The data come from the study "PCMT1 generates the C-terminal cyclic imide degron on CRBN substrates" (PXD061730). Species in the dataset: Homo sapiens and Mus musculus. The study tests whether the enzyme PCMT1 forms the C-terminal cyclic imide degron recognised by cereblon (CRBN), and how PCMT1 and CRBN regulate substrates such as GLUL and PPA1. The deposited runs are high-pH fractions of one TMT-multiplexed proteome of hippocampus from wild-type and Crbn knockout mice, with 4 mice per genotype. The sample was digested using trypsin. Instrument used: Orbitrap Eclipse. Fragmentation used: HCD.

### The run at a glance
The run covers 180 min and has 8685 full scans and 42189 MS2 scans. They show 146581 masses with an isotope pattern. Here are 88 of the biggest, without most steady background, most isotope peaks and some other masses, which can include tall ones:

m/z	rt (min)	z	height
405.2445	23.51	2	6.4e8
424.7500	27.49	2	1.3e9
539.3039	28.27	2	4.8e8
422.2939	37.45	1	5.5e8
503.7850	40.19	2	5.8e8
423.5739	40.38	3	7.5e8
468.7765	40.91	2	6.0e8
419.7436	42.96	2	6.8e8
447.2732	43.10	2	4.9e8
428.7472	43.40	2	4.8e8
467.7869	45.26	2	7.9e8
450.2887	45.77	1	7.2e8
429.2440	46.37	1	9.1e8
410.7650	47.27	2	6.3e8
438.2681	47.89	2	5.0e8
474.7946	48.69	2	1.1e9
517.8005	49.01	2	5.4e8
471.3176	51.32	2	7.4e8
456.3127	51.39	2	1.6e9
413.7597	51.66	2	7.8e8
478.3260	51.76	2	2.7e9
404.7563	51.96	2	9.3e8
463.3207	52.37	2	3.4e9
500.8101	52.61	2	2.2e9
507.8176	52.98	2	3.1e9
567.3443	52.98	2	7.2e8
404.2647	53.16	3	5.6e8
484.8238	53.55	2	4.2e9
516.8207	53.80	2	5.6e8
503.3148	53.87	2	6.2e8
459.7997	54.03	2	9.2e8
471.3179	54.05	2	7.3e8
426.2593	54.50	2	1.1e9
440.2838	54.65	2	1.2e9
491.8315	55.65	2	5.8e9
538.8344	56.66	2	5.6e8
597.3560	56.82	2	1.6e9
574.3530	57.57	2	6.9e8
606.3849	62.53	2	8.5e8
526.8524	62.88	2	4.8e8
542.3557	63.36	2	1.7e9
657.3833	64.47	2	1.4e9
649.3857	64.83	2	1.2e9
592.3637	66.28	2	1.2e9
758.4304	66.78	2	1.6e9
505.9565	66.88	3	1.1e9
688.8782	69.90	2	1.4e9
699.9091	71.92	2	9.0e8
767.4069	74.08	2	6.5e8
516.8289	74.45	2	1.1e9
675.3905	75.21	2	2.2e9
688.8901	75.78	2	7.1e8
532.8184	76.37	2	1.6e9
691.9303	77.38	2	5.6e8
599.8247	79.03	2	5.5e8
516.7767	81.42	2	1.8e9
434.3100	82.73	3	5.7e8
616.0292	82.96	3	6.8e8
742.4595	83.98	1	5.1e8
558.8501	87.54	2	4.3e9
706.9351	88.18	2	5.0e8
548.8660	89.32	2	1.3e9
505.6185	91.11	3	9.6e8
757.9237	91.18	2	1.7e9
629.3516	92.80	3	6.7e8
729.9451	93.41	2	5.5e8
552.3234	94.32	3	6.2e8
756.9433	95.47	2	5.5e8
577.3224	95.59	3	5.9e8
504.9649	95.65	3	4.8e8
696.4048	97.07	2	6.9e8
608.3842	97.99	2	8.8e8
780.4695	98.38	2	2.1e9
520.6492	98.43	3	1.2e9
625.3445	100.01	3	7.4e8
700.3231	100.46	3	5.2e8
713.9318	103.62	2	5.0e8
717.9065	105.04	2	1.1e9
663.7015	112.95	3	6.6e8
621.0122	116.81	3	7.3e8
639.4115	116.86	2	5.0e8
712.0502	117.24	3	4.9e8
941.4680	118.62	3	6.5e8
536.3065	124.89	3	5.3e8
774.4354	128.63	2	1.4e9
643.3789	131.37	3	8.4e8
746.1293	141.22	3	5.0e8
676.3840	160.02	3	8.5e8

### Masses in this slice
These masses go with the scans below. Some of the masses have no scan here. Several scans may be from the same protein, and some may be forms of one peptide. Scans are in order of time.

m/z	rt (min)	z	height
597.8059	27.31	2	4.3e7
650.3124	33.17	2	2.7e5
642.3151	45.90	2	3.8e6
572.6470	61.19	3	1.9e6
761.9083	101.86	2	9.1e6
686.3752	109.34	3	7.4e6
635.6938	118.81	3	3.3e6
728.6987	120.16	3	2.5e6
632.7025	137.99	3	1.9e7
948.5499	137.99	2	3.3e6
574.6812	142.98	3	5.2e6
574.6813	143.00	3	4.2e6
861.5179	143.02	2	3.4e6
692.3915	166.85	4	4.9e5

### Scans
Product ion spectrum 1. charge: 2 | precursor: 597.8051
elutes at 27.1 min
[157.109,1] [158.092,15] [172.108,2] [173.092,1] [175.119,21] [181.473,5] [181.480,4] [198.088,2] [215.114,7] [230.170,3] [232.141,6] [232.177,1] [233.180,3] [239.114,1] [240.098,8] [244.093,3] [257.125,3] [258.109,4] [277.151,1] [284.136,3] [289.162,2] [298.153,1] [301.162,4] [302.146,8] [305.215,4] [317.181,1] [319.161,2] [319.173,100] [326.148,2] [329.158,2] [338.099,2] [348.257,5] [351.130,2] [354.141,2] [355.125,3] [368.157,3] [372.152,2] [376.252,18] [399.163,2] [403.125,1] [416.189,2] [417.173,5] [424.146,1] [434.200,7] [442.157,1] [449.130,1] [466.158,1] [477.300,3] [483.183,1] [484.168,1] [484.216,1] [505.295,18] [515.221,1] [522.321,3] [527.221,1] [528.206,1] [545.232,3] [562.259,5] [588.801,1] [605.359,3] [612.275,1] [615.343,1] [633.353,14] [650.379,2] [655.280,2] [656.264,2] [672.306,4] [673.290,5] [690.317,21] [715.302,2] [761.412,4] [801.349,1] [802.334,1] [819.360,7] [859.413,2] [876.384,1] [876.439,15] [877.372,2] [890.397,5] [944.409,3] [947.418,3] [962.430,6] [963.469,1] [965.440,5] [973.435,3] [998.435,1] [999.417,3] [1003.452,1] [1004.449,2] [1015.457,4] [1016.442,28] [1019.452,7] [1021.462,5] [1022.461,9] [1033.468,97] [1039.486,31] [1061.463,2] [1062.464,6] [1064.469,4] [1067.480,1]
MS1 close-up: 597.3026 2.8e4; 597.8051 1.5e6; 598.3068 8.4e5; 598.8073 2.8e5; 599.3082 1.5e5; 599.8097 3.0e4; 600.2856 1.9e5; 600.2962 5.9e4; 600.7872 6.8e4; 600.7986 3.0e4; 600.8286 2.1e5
Annotated peaks: 157.109: y1-H2O | 158.092: y1-NH3 | 175.119: y1 | 215.114: y2-NH3 | 232.141: y2 | 240.098: internal EQ-H2O | 244.093: internal QD | 257.125: internal QQ | 258.109: internal EQ | 301.162: y3-H2O | 302.146: y3-NH3 | 305.215: intact tag | 319.173: y3 | 348.257: a1 | 372.152: internal QQD | 376.252: b1 | 416.189: y4-H2O | 417.173: y4-NH3 | 434.200: y4 | 477.300: a2 | 505.295: b2 | 545.232: y5-NH3 | 562.259: y5 | 588.801: parent-H2O²⁺ | 605.359: a3 | 615.343: b3-H2O | 633.353: b3 | 672.306: y6-H2O | 673.290: y6-NH3 | 690.317: y6 | 761.412: b4 | 801.349: y7-H2O | 802.334: y7-NH3 | 819.360: y7 | 859.413: b5-NH3 | 876.439: b5 | 963.469: b6
Top hit: (+304.21)-AEQQDSGR (0.99)
Protein: Cell cycle and apoptosis regulator protein 2 (Ccar2, Q8VDP4)

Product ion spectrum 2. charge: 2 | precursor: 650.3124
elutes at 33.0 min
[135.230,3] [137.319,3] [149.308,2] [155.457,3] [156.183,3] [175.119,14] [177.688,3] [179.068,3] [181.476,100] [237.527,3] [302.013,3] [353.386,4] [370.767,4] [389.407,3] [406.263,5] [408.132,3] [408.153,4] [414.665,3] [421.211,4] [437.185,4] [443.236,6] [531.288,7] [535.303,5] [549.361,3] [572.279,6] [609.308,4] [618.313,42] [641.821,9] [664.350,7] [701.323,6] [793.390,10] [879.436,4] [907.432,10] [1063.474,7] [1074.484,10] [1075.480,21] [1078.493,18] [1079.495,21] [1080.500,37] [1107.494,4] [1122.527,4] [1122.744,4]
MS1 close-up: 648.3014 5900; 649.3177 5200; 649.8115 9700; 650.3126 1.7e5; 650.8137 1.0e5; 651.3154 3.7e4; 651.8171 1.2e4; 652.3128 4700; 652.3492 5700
Annotated peaks: 175.119: y1 | 406.263: b1 | 443.236: y4-CH4SO | 535.303: b2 | 572.279: y5-CH4SO | 618.313: parent-CH4SO²⁺ | 664.350: b3 | 701.323: y6-CH4SO | 793.390: b4 | 879.436: a5 | 907.432: b5 | 1107.494: b7-H2O
Top hit: (+304.21)-TEEENAM(+15.99)R (0.90)
Protein: Microtubule-associated protein 9 (Map9, Q3TRR0)

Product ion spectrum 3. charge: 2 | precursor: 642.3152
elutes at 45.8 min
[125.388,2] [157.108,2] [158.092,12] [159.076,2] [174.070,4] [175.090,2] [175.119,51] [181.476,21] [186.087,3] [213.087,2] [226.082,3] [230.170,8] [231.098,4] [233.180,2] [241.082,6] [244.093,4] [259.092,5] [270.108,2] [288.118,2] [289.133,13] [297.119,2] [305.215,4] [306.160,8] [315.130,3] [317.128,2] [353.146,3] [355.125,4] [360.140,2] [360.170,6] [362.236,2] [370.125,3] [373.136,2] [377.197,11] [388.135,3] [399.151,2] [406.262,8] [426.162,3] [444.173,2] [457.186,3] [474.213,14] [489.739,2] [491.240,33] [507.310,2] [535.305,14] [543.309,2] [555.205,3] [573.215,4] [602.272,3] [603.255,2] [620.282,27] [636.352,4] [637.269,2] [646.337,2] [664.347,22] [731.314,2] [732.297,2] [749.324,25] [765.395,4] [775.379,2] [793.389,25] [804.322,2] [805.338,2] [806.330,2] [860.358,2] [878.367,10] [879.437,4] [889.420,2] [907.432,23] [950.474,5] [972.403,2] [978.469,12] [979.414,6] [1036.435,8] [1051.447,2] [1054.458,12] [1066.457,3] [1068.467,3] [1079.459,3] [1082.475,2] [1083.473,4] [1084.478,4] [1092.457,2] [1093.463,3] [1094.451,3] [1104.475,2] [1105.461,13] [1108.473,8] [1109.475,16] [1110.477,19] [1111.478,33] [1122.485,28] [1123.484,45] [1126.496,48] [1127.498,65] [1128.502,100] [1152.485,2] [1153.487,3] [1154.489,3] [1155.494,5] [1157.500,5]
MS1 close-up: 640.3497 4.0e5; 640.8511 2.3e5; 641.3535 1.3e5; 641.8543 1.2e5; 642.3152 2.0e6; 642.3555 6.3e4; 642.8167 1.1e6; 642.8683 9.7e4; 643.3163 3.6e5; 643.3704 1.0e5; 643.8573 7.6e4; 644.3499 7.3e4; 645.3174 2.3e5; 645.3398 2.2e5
Against scan 2, the neutral mass is about 15.99 Da lighter. Recurring here: scan 2's b1, b2, b3, b4, b5 and y1.
Annotated peaks: 157.108: y1-H2O | 158.092: y1-NH3 | 175.119: y1 | 289.133: y2-NH3 | 297.119: internal ENA-H2O | 305.215: intact tag | 306.160: y2 | 315.130: internal ENA | 317.128: internal NAM | 355.125: internal EEN-H2O | 360.170: y3-NH3 | 370.125: internal EEE-H2O | 373.136: internal EEN | 377.197: y3 | 388.135: internal EEE | 406.262: b1 | 444.173: internal EENA | 474.213: y4-NH3 | 491.240: y4 | 507.310: a2 | 535.305: b2 | 602.272: y5-H2O | 603.255: y5-NH3 | 620.282: y5 | 636.352: a3 | 646.337: b3-H2O | 664.347: b3 | 731.314: y6-H2O | 732.297: y6-NH3 | 749.324: y6 | 765.395: a4 | 775.379: b4-H2O | 793.389: b4 | 860.358: y7-H2O | 878.367: y7 | 879.437: a5 | 889.420: b5-H2O | 907.432: b5 | 950.474: a6 | 978.469: b6
Top hit: (+304.21)-TEEENAMR (0.99)
Protein: Microtubule-associated protein 9 (Map9, Q3TRR0)

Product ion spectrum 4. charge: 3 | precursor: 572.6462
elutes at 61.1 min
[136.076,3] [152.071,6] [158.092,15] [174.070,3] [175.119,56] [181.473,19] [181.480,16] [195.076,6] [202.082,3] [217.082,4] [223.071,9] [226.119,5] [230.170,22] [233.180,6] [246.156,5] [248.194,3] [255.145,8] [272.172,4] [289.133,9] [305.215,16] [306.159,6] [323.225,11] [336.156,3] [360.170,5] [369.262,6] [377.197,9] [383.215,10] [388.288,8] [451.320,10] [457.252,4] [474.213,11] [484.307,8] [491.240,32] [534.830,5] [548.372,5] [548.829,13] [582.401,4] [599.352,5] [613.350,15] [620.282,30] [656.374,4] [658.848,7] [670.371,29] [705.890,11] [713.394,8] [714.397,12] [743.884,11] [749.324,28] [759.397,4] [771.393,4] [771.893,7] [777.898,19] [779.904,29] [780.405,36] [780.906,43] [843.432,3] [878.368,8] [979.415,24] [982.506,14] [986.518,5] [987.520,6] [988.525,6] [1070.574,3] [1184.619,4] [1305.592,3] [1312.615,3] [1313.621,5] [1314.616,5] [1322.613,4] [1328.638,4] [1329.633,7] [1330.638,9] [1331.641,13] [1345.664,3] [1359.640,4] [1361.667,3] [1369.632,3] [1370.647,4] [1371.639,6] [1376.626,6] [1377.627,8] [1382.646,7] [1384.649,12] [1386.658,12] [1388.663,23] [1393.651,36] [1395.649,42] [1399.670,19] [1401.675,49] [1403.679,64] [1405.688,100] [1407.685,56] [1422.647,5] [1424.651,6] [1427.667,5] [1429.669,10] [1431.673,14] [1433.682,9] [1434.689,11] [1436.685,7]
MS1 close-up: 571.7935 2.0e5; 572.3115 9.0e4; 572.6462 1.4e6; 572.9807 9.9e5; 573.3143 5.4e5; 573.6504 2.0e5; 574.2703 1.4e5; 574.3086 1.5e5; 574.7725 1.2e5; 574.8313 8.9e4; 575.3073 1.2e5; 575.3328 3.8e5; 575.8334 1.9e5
Relative to scan 3, the neutral mass is about 432.30 Da heavier. Recurring here: scan 3's y1, y2, y3, y4, y5, y6 and y7.
Annotated peaks: 158.092: y1-NH3 | 175.119: y1 | 289.133: y2-NH3 | 305.215: intact tag | 306.159: y2 | 360.170: y3-NH3 | 369.262: b1²⁺ | 377.197: y3 | 474.213: y4-NH3 | 484.307: b3²⁺ | 491.240: y4 | 548.829: b4²⁺ | 613.350: b5²⁺ | 620.282: y5 | 670.371: b6²⁺ | 705.890: b7²⁺ | 749.324: y6 | 878.368: y7 | 979.415: y8
Top hit: (+304.21)-K(+304.21)TEEENAMR (0.99)
Protein: Microtubule-associated protein 9 (Map9, Q3TRR0)

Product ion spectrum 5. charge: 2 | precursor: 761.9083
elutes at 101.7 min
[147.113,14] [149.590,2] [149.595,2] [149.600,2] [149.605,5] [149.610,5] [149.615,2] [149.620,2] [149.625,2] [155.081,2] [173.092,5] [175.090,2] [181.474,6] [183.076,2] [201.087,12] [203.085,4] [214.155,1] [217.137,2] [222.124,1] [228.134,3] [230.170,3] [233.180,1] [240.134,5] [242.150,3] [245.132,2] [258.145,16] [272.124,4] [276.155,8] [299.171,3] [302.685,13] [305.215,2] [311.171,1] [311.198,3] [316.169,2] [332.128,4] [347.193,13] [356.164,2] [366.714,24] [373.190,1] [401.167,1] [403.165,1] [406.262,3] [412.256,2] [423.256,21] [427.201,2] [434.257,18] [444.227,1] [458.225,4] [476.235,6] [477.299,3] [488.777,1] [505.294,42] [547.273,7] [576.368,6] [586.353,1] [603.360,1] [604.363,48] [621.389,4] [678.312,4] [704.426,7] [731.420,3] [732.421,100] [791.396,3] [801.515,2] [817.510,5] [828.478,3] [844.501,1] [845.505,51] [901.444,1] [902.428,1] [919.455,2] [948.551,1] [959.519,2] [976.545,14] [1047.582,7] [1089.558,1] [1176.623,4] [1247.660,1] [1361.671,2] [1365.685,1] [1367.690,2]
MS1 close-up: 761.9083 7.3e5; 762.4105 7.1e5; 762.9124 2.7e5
Annotated peaks: no ion series assigned
Top hit: no peptide assigned

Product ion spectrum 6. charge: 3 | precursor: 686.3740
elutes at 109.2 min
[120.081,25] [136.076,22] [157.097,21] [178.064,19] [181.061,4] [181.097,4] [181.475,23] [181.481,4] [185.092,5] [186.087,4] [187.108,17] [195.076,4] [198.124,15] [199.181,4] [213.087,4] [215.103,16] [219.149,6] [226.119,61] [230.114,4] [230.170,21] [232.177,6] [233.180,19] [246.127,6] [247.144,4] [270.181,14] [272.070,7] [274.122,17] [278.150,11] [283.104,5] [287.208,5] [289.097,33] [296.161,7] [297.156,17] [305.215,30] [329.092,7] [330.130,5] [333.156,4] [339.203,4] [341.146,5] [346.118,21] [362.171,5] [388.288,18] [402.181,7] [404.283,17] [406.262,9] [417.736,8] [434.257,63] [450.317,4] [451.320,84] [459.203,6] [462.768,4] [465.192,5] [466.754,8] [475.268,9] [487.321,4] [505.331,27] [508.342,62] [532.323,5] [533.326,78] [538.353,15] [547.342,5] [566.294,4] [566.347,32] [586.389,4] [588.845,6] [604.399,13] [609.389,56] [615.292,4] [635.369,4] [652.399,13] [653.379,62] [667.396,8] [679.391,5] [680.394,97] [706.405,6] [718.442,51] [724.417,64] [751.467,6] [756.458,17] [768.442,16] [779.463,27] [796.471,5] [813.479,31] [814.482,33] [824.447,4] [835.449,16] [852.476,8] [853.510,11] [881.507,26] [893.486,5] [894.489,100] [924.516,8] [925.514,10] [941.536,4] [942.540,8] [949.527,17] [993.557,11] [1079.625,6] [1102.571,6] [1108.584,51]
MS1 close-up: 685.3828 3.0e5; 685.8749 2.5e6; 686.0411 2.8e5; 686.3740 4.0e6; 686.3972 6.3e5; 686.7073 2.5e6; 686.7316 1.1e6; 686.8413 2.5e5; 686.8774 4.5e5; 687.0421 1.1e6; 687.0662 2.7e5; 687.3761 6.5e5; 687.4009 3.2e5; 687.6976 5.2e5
Annotated peaks: 120.081: immonium F | 185.092: internal DP-CO | 187.108: internal VD-CO | 198.124: internal PQ-CO | 213.087: internal DP | 215.103: internal VD | 219.149: internal VF-CO | 226.119: internal PQ | 247.144: internal VF | 297.156: internal PQA | 305.215: intact tag | 330.130: internal DVD | 341.146: internal DPQ | 362.171: internal FVD | 406.262: a1 | 417.736: y5-H2O²⁺ | 434.257: b1 | 451.320: y1 | 466.754: y6-NH3²⁺ | 475.268: y6²⁺ | 505.331: a2 | 533.326: b2 | 566.347: y2 | 635.369: y3-H2O | 652.399: a3 | 653.379: y3 | 680.394: b3 | 706.405: y4-H2O | 724.417: y4 | 751.467: a4 | 779.463: b4 | 835.449: y5-NH3 | 852.476: y5 | 894.489: b5 | 949.527: y6 | 993.557: b6 | 1108.584: b7
Top hit: (+304.21)-EVFVDVDPQASDK(+304.21) (0.99)
Protein: Protein arginine methyltransferase NDUFAF7, mitochondrial (Ndufaf7, Q9CWG8)

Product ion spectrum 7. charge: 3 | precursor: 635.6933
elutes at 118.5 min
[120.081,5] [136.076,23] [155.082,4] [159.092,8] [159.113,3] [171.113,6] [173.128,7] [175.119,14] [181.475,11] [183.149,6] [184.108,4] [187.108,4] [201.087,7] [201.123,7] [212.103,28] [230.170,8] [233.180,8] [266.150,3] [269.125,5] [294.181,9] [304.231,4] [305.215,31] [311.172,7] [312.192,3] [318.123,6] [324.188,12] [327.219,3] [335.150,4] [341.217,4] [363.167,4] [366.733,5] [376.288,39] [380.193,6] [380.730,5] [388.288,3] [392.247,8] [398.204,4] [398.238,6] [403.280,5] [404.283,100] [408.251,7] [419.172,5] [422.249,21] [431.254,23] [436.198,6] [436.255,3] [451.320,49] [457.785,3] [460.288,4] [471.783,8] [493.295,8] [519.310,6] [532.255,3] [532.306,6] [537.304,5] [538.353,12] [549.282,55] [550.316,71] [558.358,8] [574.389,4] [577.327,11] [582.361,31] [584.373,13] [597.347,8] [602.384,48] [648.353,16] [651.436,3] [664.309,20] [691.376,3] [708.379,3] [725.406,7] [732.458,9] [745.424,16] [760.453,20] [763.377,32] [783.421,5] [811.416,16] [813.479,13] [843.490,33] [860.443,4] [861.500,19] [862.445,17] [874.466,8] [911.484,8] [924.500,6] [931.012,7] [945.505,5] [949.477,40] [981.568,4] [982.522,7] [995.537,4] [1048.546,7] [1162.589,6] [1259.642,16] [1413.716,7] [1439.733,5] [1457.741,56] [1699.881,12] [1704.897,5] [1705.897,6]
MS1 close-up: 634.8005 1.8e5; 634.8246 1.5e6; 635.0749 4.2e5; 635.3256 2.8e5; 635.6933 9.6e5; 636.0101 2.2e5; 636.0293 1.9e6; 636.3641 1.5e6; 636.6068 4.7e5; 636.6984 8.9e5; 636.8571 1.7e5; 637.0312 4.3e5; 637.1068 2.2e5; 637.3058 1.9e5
Annotated peaks: 136.076: immonium Y | 294.181: internal PIT-H2O | 305.215: intact tag | 312.192: internal PIT | 392.247: b1 | 451.320: y1 | 493.295: b2 | 532.306: b3-H2O | 550.316: b3 | 582.361: y2 | 732.458: a5 | 745.424: y3 | 760.453: b5 | 843.490: b6-H2O | 861.500: b6 | 874.466: y4 | 945.505: y5
Top hit: (+304.21)-STGPITVAEYMK(+304.21) (0.99)
Protein: Protein arginine methyltransferase NDUFAF7, mitochondrial (Ndufaf7, Q9CWG8)

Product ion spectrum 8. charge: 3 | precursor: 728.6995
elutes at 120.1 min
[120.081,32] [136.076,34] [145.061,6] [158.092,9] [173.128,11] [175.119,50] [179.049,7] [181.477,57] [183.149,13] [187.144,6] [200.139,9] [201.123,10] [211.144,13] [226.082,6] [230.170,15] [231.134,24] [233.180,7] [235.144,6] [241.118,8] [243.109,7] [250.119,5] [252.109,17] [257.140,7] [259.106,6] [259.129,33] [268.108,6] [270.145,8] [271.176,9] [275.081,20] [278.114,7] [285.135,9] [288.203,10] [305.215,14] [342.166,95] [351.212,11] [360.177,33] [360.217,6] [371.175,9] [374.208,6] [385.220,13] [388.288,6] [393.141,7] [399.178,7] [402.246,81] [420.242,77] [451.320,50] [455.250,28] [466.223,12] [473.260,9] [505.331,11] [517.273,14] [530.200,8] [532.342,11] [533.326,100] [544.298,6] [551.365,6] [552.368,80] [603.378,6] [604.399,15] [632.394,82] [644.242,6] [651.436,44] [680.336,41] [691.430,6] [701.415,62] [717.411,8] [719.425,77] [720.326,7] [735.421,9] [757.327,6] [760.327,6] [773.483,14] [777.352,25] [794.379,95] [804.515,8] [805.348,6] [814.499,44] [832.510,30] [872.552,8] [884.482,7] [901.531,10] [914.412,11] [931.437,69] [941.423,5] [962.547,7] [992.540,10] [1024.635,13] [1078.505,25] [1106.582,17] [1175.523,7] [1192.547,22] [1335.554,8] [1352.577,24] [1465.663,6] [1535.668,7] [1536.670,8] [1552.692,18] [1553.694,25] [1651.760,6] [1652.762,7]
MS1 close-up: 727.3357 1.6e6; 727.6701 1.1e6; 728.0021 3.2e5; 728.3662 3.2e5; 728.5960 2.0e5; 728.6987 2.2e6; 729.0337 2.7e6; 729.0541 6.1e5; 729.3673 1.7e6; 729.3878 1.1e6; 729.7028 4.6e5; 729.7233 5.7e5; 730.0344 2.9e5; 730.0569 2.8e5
Annotated peaks: 120.081: immonium F | 136.076: immonium Y | 158.092: y1-NH3 | 173.128: internal SL-CO | 175.119: y1 | 201.123: internal SL | 250.119: internal NY-CO | 252.109: internal HN | 257.140: internal FH-CO | 271.176: y2-NH3 | 275.081: internal C(+57.02)N | 278.114: internal NY | 285.135: internal FH | 288.203: y2 | 305.215: intact tag | 385.220: y3-NH3 | 393.141: internal NYD | 399.178: internal NFH | 402.246: y3 | 420.242: b1 | 466.223: y7²⁺ | 505.331: a2 | 517.273: y4 | 530.200: internal HNYD | 533.326: b2 | 604.399: a3 | 632.394: b3 | 680.336: y5 | 691.430: a4 | 701.415: b4-H2O | 719.425: b4 | 777.352: y6-NH3 | 794.379: y6 | 804.515: a5 | 814.499: b5-H2O | 832.510: b5 | 914.412: y7-NH3 | 931.437: y7 | 992.540: b6 | 1078.505: y8 | 1106.582: b7 | 1175.523: y9-NH3 | 1192.547: y9 | 1335.554: y10-NH3 | 1352.577: y10 | 1465.663: y11 | 1535.668: y12-NH3 | 1536.670: y12-NH3 iso1 | 1552.692: y12 | 1553.694: y12 iso1 | 1651.760: y13 | 1652.762: y13 iso1
Top hit: (+304.21)-DLVSLC(+57.02)NFHNYDNLR (0.99)
Protein: Glutaminase kidney isoform, mitochondrial (Gls, D3Z7P3)

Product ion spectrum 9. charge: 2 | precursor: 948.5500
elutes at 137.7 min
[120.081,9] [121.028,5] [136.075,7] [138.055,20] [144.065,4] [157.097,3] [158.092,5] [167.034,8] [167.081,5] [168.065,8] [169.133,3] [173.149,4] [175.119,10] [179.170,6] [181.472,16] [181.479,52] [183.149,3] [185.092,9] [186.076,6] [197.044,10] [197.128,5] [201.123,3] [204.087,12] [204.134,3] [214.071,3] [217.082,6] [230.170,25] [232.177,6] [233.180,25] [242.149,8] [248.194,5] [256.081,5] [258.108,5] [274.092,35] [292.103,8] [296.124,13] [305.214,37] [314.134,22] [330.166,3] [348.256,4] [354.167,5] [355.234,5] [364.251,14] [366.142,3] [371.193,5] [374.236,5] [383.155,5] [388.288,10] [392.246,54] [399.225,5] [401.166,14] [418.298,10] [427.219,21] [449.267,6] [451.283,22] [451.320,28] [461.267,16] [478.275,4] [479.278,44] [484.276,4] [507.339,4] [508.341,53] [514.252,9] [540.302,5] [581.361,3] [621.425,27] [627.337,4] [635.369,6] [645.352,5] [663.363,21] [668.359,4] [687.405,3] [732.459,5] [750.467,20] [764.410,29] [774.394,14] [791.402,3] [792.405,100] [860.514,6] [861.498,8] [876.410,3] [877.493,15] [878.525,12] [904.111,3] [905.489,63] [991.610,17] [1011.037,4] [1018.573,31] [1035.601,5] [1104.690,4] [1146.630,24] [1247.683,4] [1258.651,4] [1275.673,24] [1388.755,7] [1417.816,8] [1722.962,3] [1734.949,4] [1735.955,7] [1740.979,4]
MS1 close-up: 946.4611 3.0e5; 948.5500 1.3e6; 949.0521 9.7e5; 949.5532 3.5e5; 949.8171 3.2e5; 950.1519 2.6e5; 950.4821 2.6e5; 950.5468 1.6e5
Annotated peaks: 157.097: internal SP-CO | 167.081: internal SP-H2O | 185.092: internal SP | 217.082: internal SE | 242.149: internal LQ | 258.108: internal QE | 296.124: internal PSE-H2O | 305.214: intact tag | 314.134: internal PSE | 330.166: internal SEI | 355.234: internal ILQ | 364.251: a1 | 371.193: internal LQE | 392.246: b1 | 401.166: internal SPSE | 427.219: internal PSEI | 451.283: a2 | 451.320: y1 | 461.267: b2-H2O | 479.278: b2 | 484.276: internal EILQ | 508.341: y2 | 540.302: internal PSEIL | 621.425: y3 | 635.369: a4 | 645.352: b4-H2O | 663.363: b4 | 668.359: internal PSEILQ | 732.459: y4-H2O | 750.467: y4 | 764.410: a5 | 774.394: b5-H2O | 792.405: b5 | 860.514: y5-H2O | 861.498: y5-NH3 | 877.493: a6 | 878.525: y5 | 905.489: b6 | 991.610: y6 | 1018.573: b7 | 1104.690: y7 | 1146.630: b8 | 1247.683: a9 | 1258.651: b9-NH3 | 1275.673: b9 | 1388.755: b10 | 1417.816: y10
Top hit: (+304.21)-SSPSEILQELGK(+304.21) (0.99)
Protein: Glutaminase kidney isoform, mitochondrial (Gls, D3Z7P3)

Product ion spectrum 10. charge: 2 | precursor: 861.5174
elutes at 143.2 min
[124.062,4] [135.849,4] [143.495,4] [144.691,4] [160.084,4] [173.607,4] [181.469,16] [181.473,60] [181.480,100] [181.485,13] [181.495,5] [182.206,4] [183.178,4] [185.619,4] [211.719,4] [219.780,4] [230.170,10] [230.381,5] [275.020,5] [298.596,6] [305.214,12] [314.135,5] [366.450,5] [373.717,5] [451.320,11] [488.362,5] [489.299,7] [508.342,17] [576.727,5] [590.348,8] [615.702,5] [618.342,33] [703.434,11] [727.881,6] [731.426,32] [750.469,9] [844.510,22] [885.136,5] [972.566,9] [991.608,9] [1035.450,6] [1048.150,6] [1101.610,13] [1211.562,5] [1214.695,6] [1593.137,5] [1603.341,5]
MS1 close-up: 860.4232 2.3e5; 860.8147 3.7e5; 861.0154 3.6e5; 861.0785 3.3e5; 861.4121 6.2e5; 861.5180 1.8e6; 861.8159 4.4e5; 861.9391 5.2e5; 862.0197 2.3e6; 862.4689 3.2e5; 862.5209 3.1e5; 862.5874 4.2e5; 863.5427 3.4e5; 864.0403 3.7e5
Relative to scan 9, this peptide measures about 174.07 Da lighter. Recurring here: that scan's y1, y2, y4 and y6. Shifted by that mass: that scan's b4 to 489.299 (b2 here), b5 to 618.342 (b3 here), b6 to 731.426 (b4 here), b7 to 844.510 (b5 here), b8 to 972.566 (b6 here).
Annotated peaks: 305.214: intact tag | 451.320: y1 | 489.299: b2 | 508.342: y2 | 590.348: a3 | 618.342: b3 | 703.434: a4 | 731.426: b4 | 750.469: y4 | 844.510: b5 | 972.566: b6 | 991.608: y6 | 1101.610: b7 | 1214.695: b8
Top hit: (+304.21)-PSEILQELGK(+304.21) (0.99)
Protein: Glutaminase kidney isoform, mitochondrial (Gls, D3Z7P3)

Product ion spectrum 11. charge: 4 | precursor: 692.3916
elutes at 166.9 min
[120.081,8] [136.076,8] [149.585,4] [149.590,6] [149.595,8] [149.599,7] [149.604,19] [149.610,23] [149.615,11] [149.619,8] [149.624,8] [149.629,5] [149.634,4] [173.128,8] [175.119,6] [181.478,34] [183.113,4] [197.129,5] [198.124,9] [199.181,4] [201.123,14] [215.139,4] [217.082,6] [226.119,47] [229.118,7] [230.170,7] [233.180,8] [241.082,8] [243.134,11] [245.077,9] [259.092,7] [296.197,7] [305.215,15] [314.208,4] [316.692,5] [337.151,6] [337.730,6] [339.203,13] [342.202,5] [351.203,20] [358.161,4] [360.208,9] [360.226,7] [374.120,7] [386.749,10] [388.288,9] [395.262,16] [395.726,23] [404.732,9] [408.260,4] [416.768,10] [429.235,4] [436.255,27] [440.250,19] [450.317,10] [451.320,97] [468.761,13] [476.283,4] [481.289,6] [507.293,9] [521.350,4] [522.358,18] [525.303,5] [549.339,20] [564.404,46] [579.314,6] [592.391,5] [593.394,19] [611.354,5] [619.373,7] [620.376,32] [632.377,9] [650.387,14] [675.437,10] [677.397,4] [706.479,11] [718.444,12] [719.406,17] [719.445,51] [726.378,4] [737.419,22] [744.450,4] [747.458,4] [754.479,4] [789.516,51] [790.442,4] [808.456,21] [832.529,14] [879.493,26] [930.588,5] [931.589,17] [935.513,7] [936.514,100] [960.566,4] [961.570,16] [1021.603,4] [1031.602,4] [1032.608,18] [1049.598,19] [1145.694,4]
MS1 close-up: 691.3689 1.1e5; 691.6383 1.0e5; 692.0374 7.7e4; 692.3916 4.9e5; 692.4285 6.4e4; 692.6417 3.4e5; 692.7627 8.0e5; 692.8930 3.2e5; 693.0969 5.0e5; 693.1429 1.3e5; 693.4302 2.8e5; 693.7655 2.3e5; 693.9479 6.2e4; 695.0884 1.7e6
Annotated peaks: 296.197: internal IIS-H2O | 305.215: intact tag | 314.208: internal IIS | 339.203: internal PQL | 342.202: internal LLD | 358.161: internal LDE | 374.120: internal DEE | 386.749: y4-NH3²⁺ | 395.262: y4²⁺ | 408.260: a1 | 429.235: internal SLLD | 436.255: b1 | 451.320: y1 | 549.339: b2 | 564.404: y2 | 632.377: b3-H2O | 650.387: b3 | 675.437: y3-NH3 | 719.406: b4-H2O | 737.419: b4 | 789.516: y4 | 790.442: b5-H2O | 808.456: b5 | 879.493: b6 | 936.514: b7 | 1021.603: a8 | 1049.598: b8
Top hit: (+304.21)-MITSAAGIISLLDEEEPQLK(+304.21) (0.99)
Protein: 26S proteasome non-ATPase regulatory subunit 1 (Psmd1, Q3TXS7)

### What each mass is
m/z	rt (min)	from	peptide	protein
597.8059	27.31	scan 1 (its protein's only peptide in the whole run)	(+304.21)-AEQQDSGR	Ccar2 (rests on one peptide)
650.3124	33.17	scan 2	(+304.21)-TEEENAM(+15.99)R	Map9
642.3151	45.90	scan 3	(+304.21)-TEEENAMR	Map9
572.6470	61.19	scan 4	(+304.21)-K(+304.21)TEEENAMR	Map9
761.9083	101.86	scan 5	unassigned	-
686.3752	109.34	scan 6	(+304.21)-EVFVDVDPQASDK(+304.21)	Ndufaf7
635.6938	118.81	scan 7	(+304.21)-STGPITVAEYMK(+304.21)	Ndufaf7
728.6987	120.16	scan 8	(+304.21)-DLVSLC(+57.02)NFHNYDNLR	Gls
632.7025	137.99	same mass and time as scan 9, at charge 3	(+304.21)-SSPSEILQELGK(+304.21)	Gls
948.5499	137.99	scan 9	(+304.21)-SSPSEILQELGK(+304.21)	Gls
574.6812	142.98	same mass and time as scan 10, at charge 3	(+304.21)-PSEILQELGK(+304.21)	Gls
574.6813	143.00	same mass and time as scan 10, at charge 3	(+304.21)-PSEILQELGK(+304.21)	Gls
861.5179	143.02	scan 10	(+304.21)-PSEILQELGK(+304.21)	Gls
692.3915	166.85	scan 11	(+304.21)-MITSAAGIISLLDEEEPQLK(+304.21)	Psmd1

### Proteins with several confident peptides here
- Scans 2, 3 and 4: 2 peptides of Microtubule-associated protein 9 (Map9, Q3TRR0). These scans cover residues 499-507 of its 646 residues.
- Scans 6 and 7: 2 peptides of Protein arginine methyltransferase NDUFAF7, mitochondrial (Ndufaf7, Q9CWG8). These scans cover residues 48-59 and 230-242 of its 436 residues.
- Scans 8, 9 and 10: 3 peptides of Glutaminase kidney isoform, mitochondrial (Gls, D3Z7P3). These scans cover residues 74-85 and 525-539 of its 674 residues.